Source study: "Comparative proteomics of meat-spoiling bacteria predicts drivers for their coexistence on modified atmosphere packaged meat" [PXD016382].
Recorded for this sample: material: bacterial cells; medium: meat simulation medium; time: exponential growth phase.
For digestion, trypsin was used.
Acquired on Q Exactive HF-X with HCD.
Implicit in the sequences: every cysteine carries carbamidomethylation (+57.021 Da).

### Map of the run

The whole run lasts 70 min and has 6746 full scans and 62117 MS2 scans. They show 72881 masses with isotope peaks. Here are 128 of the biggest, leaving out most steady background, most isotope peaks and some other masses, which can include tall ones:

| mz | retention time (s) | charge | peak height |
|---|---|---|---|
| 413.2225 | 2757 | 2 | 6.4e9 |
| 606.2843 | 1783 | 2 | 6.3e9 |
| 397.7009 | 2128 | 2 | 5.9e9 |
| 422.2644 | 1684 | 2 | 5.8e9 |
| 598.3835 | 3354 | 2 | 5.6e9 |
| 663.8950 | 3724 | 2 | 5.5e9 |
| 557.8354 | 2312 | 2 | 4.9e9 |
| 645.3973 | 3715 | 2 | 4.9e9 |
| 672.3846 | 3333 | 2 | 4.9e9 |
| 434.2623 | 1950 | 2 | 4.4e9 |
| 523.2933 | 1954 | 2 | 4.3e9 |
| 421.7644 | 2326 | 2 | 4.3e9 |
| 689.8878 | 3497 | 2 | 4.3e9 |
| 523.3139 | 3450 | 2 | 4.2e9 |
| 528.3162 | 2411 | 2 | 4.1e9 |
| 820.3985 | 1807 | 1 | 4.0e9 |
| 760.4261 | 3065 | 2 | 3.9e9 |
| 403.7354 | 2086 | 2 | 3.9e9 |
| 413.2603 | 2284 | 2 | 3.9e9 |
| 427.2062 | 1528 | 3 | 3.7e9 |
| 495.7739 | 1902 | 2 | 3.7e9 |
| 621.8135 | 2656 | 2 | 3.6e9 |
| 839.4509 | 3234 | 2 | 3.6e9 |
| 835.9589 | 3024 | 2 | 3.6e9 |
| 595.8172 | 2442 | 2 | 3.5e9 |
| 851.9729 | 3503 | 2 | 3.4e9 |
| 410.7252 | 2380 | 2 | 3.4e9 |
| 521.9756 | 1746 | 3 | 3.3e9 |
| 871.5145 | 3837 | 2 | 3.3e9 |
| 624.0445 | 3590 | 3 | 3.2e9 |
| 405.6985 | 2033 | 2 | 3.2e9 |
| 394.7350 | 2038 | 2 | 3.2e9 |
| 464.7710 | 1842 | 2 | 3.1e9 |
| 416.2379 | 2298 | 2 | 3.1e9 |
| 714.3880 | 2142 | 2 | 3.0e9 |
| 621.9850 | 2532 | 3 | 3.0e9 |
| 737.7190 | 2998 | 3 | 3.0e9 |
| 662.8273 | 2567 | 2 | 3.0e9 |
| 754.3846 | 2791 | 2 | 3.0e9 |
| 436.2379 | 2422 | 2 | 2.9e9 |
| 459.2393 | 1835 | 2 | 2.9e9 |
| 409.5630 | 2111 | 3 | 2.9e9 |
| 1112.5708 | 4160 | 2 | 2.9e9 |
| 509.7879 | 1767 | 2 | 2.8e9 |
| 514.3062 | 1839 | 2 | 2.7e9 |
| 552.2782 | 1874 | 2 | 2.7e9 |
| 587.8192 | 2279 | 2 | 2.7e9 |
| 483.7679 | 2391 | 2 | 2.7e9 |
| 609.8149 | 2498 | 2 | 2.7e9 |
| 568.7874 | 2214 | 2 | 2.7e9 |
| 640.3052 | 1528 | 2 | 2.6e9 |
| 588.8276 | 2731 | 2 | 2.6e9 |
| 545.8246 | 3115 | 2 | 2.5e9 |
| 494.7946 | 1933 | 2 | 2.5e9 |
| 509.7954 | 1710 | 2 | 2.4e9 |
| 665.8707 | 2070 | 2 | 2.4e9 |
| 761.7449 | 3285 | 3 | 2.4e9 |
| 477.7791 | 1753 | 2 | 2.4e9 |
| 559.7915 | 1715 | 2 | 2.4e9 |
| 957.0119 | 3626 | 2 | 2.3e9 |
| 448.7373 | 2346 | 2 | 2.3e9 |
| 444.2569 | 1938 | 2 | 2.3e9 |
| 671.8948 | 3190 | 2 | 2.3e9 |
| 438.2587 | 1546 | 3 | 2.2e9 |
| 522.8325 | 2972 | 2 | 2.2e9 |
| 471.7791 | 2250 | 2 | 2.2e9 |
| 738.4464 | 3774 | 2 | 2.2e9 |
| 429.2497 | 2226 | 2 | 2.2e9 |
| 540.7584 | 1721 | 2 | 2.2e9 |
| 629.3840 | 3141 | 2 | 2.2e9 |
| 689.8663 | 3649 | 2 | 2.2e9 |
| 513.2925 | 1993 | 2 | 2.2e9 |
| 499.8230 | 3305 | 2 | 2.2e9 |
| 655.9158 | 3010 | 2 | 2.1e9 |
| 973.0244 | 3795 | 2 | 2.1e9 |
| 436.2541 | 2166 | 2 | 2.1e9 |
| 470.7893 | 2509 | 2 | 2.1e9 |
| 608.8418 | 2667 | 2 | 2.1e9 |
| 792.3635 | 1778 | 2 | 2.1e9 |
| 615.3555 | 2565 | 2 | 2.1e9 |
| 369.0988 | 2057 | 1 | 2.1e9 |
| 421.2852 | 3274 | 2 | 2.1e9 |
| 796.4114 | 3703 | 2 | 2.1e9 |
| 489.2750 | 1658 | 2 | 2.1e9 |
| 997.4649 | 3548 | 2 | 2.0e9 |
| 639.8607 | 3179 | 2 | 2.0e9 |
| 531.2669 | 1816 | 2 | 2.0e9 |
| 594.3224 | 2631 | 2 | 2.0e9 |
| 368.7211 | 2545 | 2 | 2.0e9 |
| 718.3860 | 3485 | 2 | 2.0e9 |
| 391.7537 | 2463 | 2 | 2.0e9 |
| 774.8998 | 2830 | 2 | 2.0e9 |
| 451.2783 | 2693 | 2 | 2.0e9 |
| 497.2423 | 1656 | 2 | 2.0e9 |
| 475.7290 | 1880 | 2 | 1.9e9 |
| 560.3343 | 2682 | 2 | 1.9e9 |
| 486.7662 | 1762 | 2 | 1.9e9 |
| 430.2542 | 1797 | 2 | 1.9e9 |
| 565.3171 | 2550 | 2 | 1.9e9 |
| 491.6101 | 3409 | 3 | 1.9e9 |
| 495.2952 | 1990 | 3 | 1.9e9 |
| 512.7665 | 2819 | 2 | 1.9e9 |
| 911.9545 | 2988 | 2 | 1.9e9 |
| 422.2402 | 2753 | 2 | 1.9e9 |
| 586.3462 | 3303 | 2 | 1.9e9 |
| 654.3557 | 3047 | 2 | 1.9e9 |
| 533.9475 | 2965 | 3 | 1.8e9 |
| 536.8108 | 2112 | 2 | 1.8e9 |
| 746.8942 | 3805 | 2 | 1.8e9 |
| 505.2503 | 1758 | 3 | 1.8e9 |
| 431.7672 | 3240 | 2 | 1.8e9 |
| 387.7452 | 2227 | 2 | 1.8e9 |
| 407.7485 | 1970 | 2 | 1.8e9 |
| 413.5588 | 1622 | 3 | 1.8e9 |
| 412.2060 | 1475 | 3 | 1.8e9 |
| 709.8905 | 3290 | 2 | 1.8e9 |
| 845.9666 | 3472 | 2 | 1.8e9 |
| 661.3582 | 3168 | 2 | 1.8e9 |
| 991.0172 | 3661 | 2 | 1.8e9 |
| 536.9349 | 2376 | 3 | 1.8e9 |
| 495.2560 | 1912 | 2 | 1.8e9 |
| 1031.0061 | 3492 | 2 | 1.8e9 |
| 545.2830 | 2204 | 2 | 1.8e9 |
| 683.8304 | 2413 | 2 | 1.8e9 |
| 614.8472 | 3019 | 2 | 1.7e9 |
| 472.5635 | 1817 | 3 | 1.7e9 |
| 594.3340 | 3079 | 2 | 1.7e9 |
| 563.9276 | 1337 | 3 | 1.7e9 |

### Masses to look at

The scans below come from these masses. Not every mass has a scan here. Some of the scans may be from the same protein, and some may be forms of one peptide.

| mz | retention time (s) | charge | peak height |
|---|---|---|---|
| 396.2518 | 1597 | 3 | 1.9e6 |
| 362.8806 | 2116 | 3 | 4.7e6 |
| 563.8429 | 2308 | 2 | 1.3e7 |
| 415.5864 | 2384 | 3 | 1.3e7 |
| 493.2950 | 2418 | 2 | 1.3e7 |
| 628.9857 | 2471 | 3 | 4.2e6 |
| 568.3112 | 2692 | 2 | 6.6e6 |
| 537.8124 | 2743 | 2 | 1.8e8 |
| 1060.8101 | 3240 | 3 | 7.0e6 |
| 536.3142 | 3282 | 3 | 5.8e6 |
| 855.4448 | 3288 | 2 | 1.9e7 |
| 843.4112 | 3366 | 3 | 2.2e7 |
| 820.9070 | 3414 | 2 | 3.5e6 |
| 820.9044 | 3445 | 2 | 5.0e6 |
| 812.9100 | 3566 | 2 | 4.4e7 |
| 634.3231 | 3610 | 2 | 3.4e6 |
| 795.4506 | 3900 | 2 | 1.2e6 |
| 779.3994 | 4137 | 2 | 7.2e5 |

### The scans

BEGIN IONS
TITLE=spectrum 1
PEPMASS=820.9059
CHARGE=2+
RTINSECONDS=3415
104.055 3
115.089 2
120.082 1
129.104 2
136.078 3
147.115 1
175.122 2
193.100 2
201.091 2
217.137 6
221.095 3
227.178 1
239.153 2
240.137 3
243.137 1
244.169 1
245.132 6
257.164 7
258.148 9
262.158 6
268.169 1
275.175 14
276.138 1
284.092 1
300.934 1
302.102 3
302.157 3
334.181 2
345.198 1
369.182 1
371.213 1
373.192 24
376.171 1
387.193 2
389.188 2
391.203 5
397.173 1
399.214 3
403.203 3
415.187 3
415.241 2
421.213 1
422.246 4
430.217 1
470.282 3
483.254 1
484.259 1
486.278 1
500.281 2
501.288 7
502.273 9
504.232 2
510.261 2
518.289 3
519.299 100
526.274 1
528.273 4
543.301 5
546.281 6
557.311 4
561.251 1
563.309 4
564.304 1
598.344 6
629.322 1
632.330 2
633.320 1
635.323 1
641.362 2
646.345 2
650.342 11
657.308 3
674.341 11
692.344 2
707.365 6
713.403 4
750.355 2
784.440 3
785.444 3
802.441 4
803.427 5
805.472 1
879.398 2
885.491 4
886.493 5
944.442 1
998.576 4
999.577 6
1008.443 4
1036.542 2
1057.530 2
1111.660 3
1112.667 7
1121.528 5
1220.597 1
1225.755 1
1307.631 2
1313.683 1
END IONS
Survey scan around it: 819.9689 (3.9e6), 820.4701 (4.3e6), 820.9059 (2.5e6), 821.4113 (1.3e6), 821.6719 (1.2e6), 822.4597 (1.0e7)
Peptide: GYISVLEEDAEM(+15.99)IR [high]
Source protein: Uncharacterized protein (CKN69_07385, A0A2R8A3B3)
Assignments: [(175.122, "y1"), (635.323, "y5"), (750.355, "y6"), (879.398, "y7"), (1008.443, "y8"), (1121.528, "y9"), (1220.597, "y10"), (1307.631, "y11"), (221.095, "b2"), (334.181, "b3"), (421.213, "b4"), (546.281, "y4-18"), (944.442, "y8-64"), (1057.530, "y9-64"), (403.203, "b4-18"), (502.273, "b5-18"), (193.100, "a2"), (104.055, "M immonium"), (136.078, "Y immonium")]

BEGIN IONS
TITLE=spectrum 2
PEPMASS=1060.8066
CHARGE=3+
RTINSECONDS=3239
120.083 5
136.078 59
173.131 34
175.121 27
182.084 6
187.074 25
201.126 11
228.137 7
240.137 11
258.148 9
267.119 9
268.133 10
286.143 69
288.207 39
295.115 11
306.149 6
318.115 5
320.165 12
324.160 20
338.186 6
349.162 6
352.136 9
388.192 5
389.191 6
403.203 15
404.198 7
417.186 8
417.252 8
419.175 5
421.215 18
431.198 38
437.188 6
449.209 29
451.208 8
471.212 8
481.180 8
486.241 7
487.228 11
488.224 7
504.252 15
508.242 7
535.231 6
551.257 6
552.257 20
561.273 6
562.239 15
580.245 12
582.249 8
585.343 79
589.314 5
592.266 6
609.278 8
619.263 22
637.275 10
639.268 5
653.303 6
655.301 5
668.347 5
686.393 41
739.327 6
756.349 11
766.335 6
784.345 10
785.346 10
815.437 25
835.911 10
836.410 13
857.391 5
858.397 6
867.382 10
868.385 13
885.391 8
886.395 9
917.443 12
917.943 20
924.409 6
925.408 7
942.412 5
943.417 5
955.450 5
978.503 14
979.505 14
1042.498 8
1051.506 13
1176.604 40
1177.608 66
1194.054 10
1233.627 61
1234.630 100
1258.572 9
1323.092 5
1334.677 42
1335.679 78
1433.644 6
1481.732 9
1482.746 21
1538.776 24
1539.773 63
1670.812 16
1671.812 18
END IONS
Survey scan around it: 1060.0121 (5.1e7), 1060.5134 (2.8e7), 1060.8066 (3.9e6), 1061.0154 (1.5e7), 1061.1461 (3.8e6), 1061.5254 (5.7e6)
Peptide: TVDGYEEGYQENWVEDHGDYLTLEYR [high]
Source protein: Uncharacterized protein (CKN69_07385, A0A2R8A3B3)
Assignments: [(175.121, "y1"), (338.186, "y2"), (955.450, "y15^2"), (1194.054, "y19^2"), (1258.572, "y20^2"), (1323.092, "y21^2"), (201.126, "b2"), (173.131, "a2"), (136.078, "Y immonium")]
Further peaks fit a co-eluting peptide: EGVYMGFTGPTYETPAEIR (2+), giving b2 187.074, b3 286.143, y2 288.207, y3 417.252, b4 449.209, y5 585.343, b6 637.275, y6 686.393, b7 784.345, y7 815.437, b8 885.391, b9 942.412, y8 978.503, y10 1176.604, y11 1233.627, y12 1334.677, y14 1538.776

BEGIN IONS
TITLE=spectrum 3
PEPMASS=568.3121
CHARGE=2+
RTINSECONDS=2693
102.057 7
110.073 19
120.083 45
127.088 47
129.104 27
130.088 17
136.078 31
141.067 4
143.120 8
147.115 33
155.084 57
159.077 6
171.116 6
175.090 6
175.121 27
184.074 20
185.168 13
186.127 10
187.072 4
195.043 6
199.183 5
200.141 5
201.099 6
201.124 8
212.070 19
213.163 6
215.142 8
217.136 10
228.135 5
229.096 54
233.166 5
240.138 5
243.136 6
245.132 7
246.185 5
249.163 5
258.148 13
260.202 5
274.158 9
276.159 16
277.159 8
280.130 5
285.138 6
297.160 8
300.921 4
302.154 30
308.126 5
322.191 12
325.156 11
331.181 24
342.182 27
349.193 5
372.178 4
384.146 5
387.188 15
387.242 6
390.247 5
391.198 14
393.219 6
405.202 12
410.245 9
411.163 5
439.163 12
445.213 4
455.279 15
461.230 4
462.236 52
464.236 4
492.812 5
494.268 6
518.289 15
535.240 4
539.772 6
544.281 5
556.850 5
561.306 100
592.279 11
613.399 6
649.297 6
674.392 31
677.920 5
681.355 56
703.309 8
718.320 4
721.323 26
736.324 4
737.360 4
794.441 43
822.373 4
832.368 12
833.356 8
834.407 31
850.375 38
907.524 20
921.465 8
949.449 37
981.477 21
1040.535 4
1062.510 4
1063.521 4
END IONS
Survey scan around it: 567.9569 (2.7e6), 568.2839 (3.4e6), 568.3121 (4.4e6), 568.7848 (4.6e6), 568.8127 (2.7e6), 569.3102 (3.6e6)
Peptide: NNLIYLEEK [very high]
Source protein: PadR family transcriptional regulator (CKN69_06530, A0A2R8A2V5)
Assignments: [(147.115, "y1"), (276.159, "y2"), (405.202, "y3"), (518.289, "y4"), (681.355, "y5"), (794.441, "y6"), (907.524, "y7"), (229.096, "b2"), (342.182, "b3"), (129.104, "y1-18"), (130.088, "y1-17"), (258.148, "y2-18"), (212.070, "b2-17"), (325.156, "b3-17"), (201.099, "a2"), (390.247, "LIY internal"), (102.057, "E immonium"), (136.078, "Y immonium")]

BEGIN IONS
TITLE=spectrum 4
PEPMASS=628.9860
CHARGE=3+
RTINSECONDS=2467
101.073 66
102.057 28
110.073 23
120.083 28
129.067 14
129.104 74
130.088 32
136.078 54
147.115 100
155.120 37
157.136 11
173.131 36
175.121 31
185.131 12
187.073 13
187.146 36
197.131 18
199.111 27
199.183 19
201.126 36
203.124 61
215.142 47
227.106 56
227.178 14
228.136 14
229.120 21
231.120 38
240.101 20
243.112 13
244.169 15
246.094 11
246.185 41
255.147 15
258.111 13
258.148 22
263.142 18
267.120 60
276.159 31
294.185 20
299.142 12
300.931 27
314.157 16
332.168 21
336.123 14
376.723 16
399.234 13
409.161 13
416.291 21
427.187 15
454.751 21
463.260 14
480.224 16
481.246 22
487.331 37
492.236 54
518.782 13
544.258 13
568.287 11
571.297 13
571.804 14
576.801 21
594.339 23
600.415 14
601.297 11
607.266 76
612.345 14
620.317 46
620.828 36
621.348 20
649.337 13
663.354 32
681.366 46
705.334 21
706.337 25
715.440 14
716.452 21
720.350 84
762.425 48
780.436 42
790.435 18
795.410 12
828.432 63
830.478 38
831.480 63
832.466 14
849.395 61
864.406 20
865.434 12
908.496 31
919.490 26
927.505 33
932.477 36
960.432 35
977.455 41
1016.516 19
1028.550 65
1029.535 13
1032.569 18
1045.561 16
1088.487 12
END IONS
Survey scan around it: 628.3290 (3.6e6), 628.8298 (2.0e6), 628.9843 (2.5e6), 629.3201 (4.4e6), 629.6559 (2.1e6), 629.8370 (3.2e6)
Peptide: LTEHLSVQQELDSEEK [very high]
Source protein: PadR family transcriptional regulator (CKN69_06530, A0A2R8A2V5)
Assignments: [(147.115, "y1"), (276.159, "y2"), (492.236, "y4"), (607.266, "y5"), (720.350, "y6"), (849.395, "y7"), (977.455, "y8"), (215.142, "b2"), (481.246, "b4"), (681.366, "b6"), (780.436, "b7"), (908.496, "b8"), (454.751, "b8^2"), (518.782, "b9^2"), (129.104, "y1-18"), (130.088, "y1-17"), (258.148, "y2-18"), (960.432, "y8-17"), (480.224, "y8-18^2"), (1088.487, "y9-17"), (544.258, "y9-18^2"), (197.131, "b2-18"), (663.354, "b6-18"), (762.425, "b7-18"), (187.146, "a2"), (101.073, "Q immonium"), (102.057, "E immonium"), (110.073, "H immonium")]

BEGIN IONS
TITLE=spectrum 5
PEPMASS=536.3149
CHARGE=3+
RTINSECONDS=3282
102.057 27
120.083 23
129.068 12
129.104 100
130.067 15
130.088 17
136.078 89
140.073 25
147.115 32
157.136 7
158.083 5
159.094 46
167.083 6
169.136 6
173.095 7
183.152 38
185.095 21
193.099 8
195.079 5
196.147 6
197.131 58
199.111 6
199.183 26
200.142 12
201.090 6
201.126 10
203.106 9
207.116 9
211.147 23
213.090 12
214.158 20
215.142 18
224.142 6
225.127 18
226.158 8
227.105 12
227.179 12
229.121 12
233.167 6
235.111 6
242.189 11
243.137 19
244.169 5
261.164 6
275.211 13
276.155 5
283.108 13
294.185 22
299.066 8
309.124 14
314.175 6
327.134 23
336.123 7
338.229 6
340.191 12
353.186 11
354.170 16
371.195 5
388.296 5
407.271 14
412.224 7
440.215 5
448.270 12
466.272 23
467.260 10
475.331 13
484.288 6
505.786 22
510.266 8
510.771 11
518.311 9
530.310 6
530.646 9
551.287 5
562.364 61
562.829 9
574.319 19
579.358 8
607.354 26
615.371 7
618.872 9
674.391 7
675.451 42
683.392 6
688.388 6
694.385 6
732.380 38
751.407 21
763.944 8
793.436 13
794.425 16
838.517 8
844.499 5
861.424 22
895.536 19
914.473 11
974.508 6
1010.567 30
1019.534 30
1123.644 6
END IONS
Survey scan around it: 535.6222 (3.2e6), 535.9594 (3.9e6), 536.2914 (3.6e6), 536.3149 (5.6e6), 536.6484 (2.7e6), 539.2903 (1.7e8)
Peptide: QIELIDGYLSSLKK [very high]
Source protein: PadR family transcriptional regulator (CKN69_06530, A0A2R8A2V5)
Assignments: [(147.115, "y1"), (275.211, "y2"), (388.296, "y3"), (475.331, "y4"), (562.364, "y5"), (675.451, "y6"), (338.229, "y6^2"), (838.517, "y7"), (895.536, "y8"), (448.270, "y8^2"), (1010.567, "y9"), (505.786, "y9^2"), (1123.644, "y10"), (618.872, "y11^2"), (683.392, "y12^2"), (371.195, "b3"), (484.288, "b4"), (129.104, "y1-18"), (130.088, "y1-17"), (674.391, "y12-18^2"), (224.142, "b2-18"), (225.127, "b2-17"), (353.186, "b3-18"), (354.170, "b3-17"), (466.272, "b4-18"), (467.260, "b4-17"), (579.358, "b5-18"), (694.385, "b6-18"), (751.407, "b7-18"), (914.473, "b8-18"), (214.158, "a2"), (530.310, "prec-18^3"), (336.123, "DGY internal"), (102.057, "E immonium"), (136.078, "Y immonium"), (530.646, "prec-18^3 M+1")]
Further peaks fit a co-eluting peptide: ETNLKPEWAELFK (3+), giving y2 294.185, y3 407.271, y5 607.354, y6 793.436, y8 1019.534

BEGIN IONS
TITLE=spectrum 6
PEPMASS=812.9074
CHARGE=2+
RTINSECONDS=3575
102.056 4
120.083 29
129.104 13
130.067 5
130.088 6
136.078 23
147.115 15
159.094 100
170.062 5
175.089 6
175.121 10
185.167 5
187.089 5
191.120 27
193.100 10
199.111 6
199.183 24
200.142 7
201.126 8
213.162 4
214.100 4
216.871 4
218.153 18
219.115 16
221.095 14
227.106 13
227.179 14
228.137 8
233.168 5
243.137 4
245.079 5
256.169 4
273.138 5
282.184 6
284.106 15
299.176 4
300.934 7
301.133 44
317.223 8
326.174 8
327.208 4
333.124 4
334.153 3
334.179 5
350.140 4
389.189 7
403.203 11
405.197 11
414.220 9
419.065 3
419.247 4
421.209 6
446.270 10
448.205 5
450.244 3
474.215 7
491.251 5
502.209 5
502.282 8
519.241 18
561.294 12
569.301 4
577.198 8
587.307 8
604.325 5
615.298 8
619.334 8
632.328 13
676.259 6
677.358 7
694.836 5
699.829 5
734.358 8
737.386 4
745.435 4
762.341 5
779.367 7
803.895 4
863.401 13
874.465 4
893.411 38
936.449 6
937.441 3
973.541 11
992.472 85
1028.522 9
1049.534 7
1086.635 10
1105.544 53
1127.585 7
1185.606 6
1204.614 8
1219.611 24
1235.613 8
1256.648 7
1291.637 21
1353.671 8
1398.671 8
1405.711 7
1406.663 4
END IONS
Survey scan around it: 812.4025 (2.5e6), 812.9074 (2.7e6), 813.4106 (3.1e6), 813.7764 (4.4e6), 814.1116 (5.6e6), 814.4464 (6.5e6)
Compared with scan 1, this peptide measures about 16.00 Da lighter. Shared peaks include that scan's b2, b3, b4 and y1. Moved by the same mass: that scan's y5 to 619.334, y6 to 734.358, y7 to 863.401, y9 to 1105.544, y10 to 1204.614.
Peptide: GYISVLEEDAEMIR [high]
Source protein: Uncharacterized protein (CKN69_07385, A0A2R8A3B3)
Assignments: [(175.121, "y1"), (419.247, "y3"), (619.334, "y5"), (734.358, "y6"), (863.401, "y7"), (1105.544, "y9"), (1204.614, "y10"), (1291.637, "y11"), (221.095, "b2"), (334.179, "b3"), (421.209, "b4"), (403.203, "b4-18"), (193.100, "a2"), (803.895, "prec-18^2"), (102.056, "E immonium"), (136.078, "Y immonium")]
Further peaks fit a co-eluting peptide: KIYPGSVVEIPEVGSFFVQSEK (3+), giving y1 147.115, y4 491.251, y6 737.386, b7 745.435, b9 973.541, y9 1028.522, b10 1086.635, y10 1127.585

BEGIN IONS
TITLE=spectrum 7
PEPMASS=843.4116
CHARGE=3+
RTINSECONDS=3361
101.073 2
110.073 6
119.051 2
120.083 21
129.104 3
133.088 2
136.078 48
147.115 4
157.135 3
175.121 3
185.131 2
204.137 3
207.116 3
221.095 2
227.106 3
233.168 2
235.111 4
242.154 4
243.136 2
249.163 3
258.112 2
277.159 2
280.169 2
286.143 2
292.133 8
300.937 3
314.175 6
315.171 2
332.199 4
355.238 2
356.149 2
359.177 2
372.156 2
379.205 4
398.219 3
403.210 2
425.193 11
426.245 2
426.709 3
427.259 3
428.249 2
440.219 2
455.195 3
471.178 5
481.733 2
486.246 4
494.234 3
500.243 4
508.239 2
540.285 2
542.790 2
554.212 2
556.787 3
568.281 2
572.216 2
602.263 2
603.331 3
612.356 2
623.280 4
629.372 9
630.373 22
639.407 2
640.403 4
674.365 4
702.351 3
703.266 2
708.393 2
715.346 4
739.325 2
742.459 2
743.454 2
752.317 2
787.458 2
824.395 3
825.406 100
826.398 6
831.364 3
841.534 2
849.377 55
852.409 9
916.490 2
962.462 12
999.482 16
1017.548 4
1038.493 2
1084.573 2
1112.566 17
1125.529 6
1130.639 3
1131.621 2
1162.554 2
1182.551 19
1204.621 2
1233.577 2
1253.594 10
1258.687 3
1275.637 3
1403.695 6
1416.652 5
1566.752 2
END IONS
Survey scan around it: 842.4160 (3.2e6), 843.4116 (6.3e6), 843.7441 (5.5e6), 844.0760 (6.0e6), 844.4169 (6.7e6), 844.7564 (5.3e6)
Peptide: FLHPN(+0.98)GNAFIYAGYLPEEDTMK [moderate]; alternatively FLHPNGN(+0.98)AFIYAGYLPEEDTMK [very low]
Localization is not certain.
Source protein: Uncharacterized protein (CKN69_07385, A0A2R8A3B3)
Assignments, taking the likeliest candidate: [(147.115, "y1"), (379.205, "y3"), (494.234, "y4"), (623.280, "y5"), (752.317, "y6"), (849.377, "y7"), (425.193, "y7^2"), (962.462, "y8"), (481.733, "y8^2"), (1125.529, "y9"), (1182.551, "y10"), (1253.594, "y11"), (1416.652, "y12"), (398.219, "b3"), (852.409, "b8"), (426.709, "b8^2"), (999.482, "b9"), (500.243, "b9^2"), (1112.566, "b10"), (556.787, "b10^2"), (1275.637, "b11"), (1403.695, "b13"), (702.351, "b13^2"), (1566.752, "b14"), (129.104, "y1-18"), (831.364, "y7-18"), (233.168, "a2"), (1084.573, "a10"), (207.116, "YA-28 internal"), (221.095, "GY internal"), (227.106, "PE internal"), (235.111, "YA internal"), (249.163, "IY-28 internal"), (277.159, "IY internal"), (292.133, "YAG internal"), (332.199, "AFI internal"), (356.149, "PEE internal"), (455.195, "YAGY internal"), (471.178, "PEED internal"), (602.263, "PN(+0.98)GNAF internal"), (703.266, "PEEDTM internal"), (110.073, "H immonium"), (120.083, "F immonium"), (136.078, "Y immonium")]

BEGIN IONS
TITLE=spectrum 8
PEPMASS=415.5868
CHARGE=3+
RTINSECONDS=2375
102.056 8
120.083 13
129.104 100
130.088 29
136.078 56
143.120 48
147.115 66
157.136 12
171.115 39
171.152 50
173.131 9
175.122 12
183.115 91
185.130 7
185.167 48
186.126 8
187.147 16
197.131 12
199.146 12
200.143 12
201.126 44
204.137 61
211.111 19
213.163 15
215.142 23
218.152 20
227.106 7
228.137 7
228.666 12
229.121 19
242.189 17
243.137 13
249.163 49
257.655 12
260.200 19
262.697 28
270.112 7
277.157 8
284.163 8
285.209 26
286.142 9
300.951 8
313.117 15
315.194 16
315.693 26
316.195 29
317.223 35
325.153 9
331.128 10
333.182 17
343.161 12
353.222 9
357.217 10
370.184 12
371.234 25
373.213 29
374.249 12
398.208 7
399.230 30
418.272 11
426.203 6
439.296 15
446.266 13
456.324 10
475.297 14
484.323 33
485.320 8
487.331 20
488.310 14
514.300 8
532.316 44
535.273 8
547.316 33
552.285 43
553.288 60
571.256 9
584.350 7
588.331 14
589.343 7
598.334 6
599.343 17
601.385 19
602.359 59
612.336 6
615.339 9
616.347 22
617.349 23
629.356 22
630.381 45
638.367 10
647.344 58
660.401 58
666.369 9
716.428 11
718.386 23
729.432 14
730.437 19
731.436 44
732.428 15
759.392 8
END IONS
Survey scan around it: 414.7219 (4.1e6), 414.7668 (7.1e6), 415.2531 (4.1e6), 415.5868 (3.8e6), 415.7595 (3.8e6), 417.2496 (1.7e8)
Peptide: no confident match

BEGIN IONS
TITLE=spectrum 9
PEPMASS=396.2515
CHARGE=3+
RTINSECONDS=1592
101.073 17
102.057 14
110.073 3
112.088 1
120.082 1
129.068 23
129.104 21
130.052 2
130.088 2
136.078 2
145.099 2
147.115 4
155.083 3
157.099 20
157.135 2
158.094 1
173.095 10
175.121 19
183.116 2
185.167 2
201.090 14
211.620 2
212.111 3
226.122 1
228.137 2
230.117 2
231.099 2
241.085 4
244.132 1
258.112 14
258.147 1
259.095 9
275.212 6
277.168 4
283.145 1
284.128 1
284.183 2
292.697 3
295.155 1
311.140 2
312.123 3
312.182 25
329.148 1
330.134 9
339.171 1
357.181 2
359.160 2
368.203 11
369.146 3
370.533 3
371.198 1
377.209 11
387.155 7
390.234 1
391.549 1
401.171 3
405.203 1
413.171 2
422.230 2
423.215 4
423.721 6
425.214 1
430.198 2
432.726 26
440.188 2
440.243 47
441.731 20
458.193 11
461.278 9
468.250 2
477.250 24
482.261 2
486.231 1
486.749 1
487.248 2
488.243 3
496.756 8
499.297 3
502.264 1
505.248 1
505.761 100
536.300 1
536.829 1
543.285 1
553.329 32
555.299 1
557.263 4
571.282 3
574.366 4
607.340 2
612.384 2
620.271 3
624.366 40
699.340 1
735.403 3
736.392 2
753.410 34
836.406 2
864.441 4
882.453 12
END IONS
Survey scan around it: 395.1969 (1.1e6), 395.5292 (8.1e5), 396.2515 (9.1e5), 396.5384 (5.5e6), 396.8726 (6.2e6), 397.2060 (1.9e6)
Peptide: LKEQIIADKK isolated at M+1 [high]
Source protein: PadR family transcriptional regulator (CKN69_06530, A0A2R8A2V5)
Assignments: [(147.115, "y1"), (275.212, "y2"), (461.278, "y4"), (574.366, "y5"), (536.829, "y9^2"), (499.297, "b4"), (612.384, "b5"), (129.104, "y1-18"), (130.088, "y1-17"), (101.073, "Q immonium"), (102.057, "E immonium")]

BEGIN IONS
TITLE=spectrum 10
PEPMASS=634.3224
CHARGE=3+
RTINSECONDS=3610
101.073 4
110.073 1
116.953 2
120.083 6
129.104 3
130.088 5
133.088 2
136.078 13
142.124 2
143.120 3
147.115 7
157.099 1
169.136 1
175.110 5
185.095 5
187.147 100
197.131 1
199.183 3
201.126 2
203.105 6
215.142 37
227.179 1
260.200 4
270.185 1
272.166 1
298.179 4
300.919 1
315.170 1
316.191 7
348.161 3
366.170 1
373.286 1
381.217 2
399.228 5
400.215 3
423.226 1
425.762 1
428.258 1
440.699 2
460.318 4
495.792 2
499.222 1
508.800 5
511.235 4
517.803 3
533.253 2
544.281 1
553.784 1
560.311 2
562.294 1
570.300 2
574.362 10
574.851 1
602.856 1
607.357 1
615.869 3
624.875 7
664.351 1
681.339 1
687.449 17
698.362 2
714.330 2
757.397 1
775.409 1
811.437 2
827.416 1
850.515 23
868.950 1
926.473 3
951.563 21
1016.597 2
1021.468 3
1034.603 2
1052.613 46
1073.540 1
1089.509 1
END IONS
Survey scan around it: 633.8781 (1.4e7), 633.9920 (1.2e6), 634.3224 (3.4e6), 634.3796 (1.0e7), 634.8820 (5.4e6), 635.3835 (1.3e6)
Peptide: YGLEHNLFDIQFFEK isolated at M+1 [high]
Source protein: PadR family transcriptional regulator (CKN69_06530, A0A2R8A2V5)
Assignments: [(147.115, "y1"), (423.226, "y3"), (570.300, "y4"), (698.362, "y5"), (811.437, "y6"), (926.473, "y7"), (1073.540, "y8"), (868.950, "y14^2"), (714.330, "b6"), (827.416, "b7"), (1089.509, "b9"), (129.104, "y1-18"), (130.088, "y1-17"), (681.339, "y5-17"), (101.073, "Q immonium"), (110.073, "H immonium"), (120.083, "F immonium"), (136.078, "Y immonium")]

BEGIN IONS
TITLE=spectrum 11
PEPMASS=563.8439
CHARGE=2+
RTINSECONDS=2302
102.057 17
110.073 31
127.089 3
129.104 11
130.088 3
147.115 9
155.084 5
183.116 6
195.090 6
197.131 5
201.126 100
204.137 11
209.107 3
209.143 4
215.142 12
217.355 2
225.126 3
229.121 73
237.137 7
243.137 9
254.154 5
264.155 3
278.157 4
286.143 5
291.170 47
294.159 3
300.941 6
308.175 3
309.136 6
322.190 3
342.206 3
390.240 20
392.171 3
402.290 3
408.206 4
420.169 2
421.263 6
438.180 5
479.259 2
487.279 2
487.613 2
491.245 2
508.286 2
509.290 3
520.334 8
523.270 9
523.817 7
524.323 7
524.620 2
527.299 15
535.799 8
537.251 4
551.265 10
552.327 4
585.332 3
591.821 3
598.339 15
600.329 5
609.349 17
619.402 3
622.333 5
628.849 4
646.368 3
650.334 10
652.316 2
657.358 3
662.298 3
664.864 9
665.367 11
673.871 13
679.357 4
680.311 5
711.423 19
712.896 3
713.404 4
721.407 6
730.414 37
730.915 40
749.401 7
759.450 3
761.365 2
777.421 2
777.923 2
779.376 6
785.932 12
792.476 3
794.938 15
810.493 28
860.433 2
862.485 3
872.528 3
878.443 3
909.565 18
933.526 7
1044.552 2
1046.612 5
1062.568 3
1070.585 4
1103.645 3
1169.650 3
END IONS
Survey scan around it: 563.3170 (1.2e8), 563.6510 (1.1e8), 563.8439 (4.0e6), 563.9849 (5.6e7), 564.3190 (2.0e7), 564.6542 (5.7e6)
Peptide: no peptide assigned

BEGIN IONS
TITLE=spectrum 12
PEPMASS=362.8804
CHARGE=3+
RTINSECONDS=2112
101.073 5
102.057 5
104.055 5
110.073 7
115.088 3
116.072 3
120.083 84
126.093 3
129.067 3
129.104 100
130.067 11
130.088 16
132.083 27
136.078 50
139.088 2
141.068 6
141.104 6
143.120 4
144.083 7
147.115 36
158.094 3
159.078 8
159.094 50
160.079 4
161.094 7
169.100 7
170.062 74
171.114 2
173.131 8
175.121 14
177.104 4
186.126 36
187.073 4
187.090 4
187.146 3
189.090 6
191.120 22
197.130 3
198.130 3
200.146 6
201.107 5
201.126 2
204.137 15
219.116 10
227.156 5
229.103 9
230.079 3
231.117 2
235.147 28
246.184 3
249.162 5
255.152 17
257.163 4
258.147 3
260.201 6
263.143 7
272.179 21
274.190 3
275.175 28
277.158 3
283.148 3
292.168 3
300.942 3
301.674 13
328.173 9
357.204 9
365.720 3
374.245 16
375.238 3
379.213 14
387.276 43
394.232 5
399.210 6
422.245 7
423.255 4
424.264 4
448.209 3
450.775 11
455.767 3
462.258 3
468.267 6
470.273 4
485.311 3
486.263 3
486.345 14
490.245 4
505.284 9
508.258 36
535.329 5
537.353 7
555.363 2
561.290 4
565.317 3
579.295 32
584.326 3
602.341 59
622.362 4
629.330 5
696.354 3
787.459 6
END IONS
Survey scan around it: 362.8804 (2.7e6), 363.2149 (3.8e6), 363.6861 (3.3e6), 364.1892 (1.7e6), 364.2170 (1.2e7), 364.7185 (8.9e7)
Peptide: WIGKPMVAGK [very high]
Source protein: PadR family transcriptional regulator (CKN69_06530, A0A2R8A2V5)
Assignments: [(147.115, "y1"), (204.137, "y2"), (275.175, "y3"), (374.245, "y4"), (505.284, "y5"), (602.341, "y6"), (301.674, "y6^2"), (365.720, "y7^2"), (787.459, "y8"), (394.232, "y8^2"), (450.775, "y9^2"), (129.104, "y1-18"), (130.088, "y1-17"), (186.126, "y2-18"), (257.163, "y3-18"), (258.147, "y3-17"), (468.267, "b4-17"), (565.317, "b5-17"), (696.354, "b6-17"), (272.179, "a2"), (357.204, "prec-17^3"), (328.173, "PMV internal"), (399.210, "PMVA internal"), (104.055, "M immonium"), (159.094, "W immonium")]

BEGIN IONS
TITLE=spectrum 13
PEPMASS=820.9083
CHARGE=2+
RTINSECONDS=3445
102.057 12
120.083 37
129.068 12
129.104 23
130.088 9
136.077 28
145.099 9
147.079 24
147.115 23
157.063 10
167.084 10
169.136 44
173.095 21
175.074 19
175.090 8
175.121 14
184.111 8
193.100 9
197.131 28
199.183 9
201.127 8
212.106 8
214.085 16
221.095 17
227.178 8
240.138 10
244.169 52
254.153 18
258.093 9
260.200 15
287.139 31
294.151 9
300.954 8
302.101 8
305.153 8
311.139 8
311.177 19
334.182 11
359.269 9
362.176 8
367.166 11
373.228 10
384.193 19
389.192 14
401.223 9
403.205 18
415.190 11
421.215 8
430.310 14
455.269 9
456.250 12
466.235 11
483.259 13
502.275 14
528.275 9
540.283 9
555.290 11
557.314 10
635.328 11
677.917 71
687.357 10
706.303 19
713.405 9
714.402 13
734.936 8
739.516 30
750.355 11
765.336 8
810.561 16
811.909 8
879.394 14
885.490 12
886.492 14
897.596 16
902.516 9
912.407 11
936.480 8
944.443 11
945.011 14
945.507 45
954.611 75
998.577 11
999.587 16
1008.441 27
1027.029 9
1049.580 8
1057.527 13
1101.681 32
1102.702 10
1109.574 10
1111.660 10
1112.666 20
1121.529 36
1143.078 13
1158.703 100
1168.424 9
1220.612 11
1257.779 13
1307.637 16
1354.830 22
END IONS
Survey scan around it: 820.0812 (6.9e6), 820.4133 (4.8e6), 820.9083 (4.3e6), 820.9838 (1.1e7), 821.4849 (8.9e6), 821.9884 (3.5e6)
The same precursor as scan 1. Recurring here: scan 1's y1, y5, y6, y7, y8, y9, y10 and y11.
Peptide: GYISVLEEDAEM(+15.99)IR [high]
Source protein: Uncharacterized protein (CKN69_07385, A0A2R8A3B3)
Assignments: [(175.121, "y1"), (635.328, "y5"), (750.355, "y6"), (879.394, "y7"), (1008.441, "y8"), (1121.529, "y9"), (1220.612, "y10"), (1307.637, "y11"), (221.095, "b2"), (334.182, "b3"), (421.215, "b4"), (944.443, "y8-64"), (1057.527, "y9-64"), (403.205, "b4-18"), (502.275, "b5-18"), (193.100, "a2"), (811.909, "prec-18^2"), (102.057, "E immonium"), (136.077, "Y immonium")]
Further peaks fit a co-eluting peptide: TANPVGFGSAPIVAVIK (2+), giving y1 147.115, b2 173.095, y2 260.200, b3 287.139, y3 359.269, b4 384.193, y4 430.310, b5 483.259, b6 540.283, b7 687.357, y7 739.516, y8 810.561, y9 897.596, y10 954.611, y11 1101.681, y12 1158.703, y13 1257.779, y14 1354.830

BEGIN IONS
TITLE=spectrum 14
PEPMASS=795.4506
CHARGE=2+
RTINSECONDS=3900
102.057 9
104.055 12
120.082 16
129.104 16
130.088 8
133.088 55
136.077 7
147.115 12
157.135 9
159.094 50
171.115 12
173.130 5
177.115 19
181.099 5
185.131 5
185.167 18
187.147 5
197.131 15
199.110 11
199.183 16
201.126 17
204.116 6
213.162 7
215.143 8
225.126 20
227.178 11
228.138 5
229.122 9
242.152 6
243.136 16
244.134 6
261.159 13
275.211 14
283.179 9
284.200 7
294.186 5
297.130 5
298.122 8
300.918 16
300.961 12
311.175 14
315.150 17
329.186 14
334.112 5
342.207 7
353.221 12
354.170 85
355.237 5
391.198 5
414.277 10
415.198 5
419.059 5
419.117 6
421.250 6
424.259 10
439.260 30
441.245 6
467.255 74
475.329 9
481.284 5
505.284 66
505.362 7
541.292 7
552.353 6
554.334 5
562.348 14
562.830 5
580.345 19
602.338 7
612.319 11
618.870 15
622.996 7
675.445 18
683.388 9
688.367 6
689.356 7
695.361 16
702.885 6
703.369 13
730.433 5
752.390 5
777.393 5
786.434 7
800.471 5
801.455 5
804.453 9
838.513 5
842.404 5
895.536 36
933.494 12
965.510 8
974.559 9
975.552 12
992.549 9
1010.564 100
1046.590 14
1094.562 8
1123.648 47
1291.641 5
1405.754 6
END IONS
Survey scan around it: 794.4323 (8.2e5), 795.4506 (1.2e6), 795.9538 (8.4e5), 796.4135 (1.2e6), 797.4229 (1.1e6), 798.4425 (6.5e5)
Relative to scan 5, this peptide measures about 17.04 Da lighter. Recurring here: scan 5's y4, y6, y7, y8, y9, y10, y11^2 and y12^2. Moved by the same mass: scan 5's b4 to 467.255.
Peptide: (-17.03)-QIELIDGYLSSLKK [very high]
Source protein: PadR family transcriptional regulator (CKN69_06530, A0A2R8A2V5)
Assignments: [(147.115, "y1"), (275.211, "y2"), (475.329, "y4"), (675.445, "y6"), (838.513, "y7"), (895.536, "y8"), (1010.564, "y9"), (1123.648, "y10"), (618.870, "y11^2"), (683.388, "y12^2"), (225.126, "b2"), (354.170, "b3"), (467.255, "b4"), (580.345, "b5"), (752.390, "b7"), (129.104, "y1-18"), (130.088, "y1-17"), (992.549, "y9-18"), (197.131, "a2"), (439.260, "a4"), (173.130, "LS-28 internal"), (199.183, "LI-28 internal"), (201.126, "LS internal"), (215.143, "IE-28 internal"), (227.178, "LI internal"), (229.122, "ID internal"), (243.136, "IE internal"), (342.207, "LID internal"), (102.057, "E immonium"), (136.077, "Y immonium")]

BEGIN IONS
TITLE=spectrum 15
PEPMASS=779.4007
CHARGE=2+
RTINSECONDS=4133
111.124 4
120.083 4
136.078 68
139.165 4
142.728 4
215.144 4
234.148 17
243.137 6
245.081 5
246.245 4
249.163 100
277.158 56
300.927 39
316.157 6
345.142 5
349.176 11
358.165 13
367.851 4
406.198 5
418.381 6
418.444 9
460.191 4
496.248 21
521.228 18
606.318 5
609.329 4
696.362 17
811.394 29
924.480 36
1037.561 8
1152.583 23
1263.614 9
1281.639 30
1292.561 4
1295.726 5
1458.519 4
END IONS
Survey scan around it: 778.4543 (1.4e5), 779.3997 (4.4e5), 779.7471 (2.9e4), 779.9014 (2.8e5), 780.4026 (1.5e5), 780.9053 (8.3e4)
Peptide: YLEDILDSIFDSK [very high]
Source protein: PadR family transcriptional regulator (CKN69_06530, A0A2R8A2V5)
Assignments: [(234.148, "y2"), (349.176, "y3"), (496.248, "y4"), (609.329, "y5"), (696.362, "y6"), (811.394, "y7"), (924.480, "y8"), (1037.561, "y9"), (1152.583, "y10"), (1281.639, "y11"), (277.158, "b2"), (406.198, "b3"), (521.228, "b4"), (1263.614, "y11-18"), (249.163, "a2"), (215.144, "LE-28 internal"), (243.137, "LE internal"), (245.081, "ED internal"), (316.157, "LDS internal"), (358.165, "LED internal"), (120.083, "F immonium"), (136.078, "Y immonium")]

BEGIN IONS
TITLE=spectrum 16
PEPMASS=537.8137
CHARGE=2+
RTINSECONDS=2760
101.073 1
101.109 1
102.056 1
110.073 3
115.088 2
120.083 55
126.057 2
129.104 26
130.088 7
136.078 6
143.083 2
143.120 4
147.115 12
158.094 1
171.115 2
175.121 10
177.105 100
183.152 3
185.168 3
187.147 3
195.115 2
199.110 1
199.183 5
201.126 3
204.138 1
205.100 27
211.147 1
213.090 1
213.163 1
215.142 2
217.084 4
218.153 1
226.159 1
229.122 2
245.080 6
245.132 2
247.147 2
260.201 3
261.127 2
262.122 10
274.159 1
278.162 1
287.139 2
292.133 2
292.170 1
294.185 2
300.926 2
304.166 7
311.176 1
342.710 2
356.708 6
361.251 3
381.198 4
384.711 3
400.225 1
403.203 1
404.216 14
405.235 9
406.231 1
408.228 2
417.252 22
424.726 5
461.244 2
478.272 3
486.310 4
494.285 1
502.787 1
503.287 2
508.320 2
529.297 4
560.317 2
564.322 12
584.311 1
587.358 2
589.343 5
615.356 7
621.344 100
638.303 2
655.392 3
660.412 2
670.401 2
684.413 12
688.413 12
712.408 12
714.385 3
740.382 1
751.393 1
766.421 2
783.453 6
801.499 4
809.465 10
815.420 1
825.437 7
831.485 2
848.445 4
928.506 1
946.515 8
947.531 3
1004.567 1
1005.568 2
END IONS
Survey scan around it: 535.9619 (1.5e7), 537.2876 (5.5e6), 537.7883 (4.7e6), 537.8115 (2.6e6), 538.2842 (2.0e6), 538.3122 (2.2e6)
Peptide: KYQFFTLK [high]
Source protein: PadR family transcriptional regulator (CKN69_06530, A0A2R8A2V5)
Assignments: [(147.115, "y1"), (260.201, "y2"), (361.251, "y3"), (508.320, "y4"), (655.392, "y5"), (783.453, "y6"), (946.515, "y7"), (292.170, "b2"), (815.420, "b6"), (928.506, "b7"), (129.104, "y1-18"), (130.088, "y1-17"), (766.421, "y6-17"), (274.159, "b2-18"), (403.203, "b3-17"), (101.109, "a1"), (529.297, "prec-17^2"), (101.073, "Q immonium"), (120.083, "F immonium"), (136.078, "Y immonium")]
Further peaks fit a co-eluting peptide: KPYSIVIPPPNVTGK (3+), giving y2 204.138, b2 226.159, b5 589.343, y6 615.356, b6 688.413, y7 712.408, b7 801.499, y8 809.465

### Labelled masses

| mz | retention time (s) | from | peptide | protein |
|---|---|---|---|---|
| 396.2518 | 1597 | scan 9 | LKEQIIADKK isolated at M+1 | PadR family transcriptional regulator (A0A2R8A2V5) |
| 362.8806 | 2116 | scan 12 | WIGKPMVAGK | PadR family transcriptional regulator (A0A2R8A2V5) |
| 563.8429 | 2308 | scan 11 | unlabelled | - |
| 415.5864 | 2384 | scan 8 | unlabelled | - |
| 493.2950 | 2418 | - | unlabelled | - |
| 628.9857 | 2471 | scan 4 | LTEHLSVQQELDSEEK | PadR family transcriptional regulator (A0A2R8A2V5) |
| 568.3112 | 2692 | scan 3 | NNLIYLEEK | PadR family transcriptional regulator (A0A2R8A2V5) |
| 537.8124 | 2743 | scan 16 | KYQFFTLK | PadR family transcriptional regulator (A0A2R8A2V5) |
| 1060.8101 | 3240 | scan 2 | TVDGYEEGYQENWVEDHGDYLTLEYR | Uncharacterized protein (A0A2R8A3B3) |
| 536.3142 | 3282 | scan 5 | QIELIDGYLSSLKK | PadR family transcriptional regulator (A0A2R8A2V5) |
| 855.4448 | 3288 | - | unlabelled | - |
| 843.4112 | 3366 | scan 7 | FLHPN(+0.98)GNAFIYAGYLPEEDTMK (site uncertain) | Uncharacterized protein (A0A2R8A3B3) |
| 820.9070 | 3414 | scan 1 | GYISVLEEDAEM(+15.99)IR | Uncharacterized protein (A0A2R8A3B3) |
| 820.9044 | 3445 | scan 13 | GYISVLEEDAEM(+15.99)IR | Uncharacterized protein (A0A2R8A3B3) |
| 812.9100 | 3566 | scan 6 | GYISVLEEDAEMIR | Uncharacterized protein (A0A2R8A3B3) |
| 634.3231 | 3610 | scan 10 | YGLEHNLFDIQFFEK isolated at M+1 | PadR family transcriptional regulator (A0A2R8A2V5) |
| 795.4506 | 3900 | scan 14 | (-17.03)-QIELIDGYLSSLKK | PadR family transcriptional regulator (A0A2R8A2V5) |
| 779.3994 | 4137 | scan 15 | YLEDILDSIFDSK | PadR family transcriptional regulator (A0A2R8A2V5) |

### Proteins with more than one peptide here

- Scans 1, 2, 6, 7 and 13: 3 peptides of Uncharacterized protein (CKN69_07385, A0A2R8A3B3). These scans cover residues 44-79 and 92-117 of its 152 residues.
- Scans 3, 4, 5, 9, 10, 12, 14, 15 and 16: 8 peptides of PadR family transcriptional regulator (CKN69_06530, A0A2R8A2V5). These scans cover residues 48-56, 79-88, 108-121 and 125-186 of its 194 residues.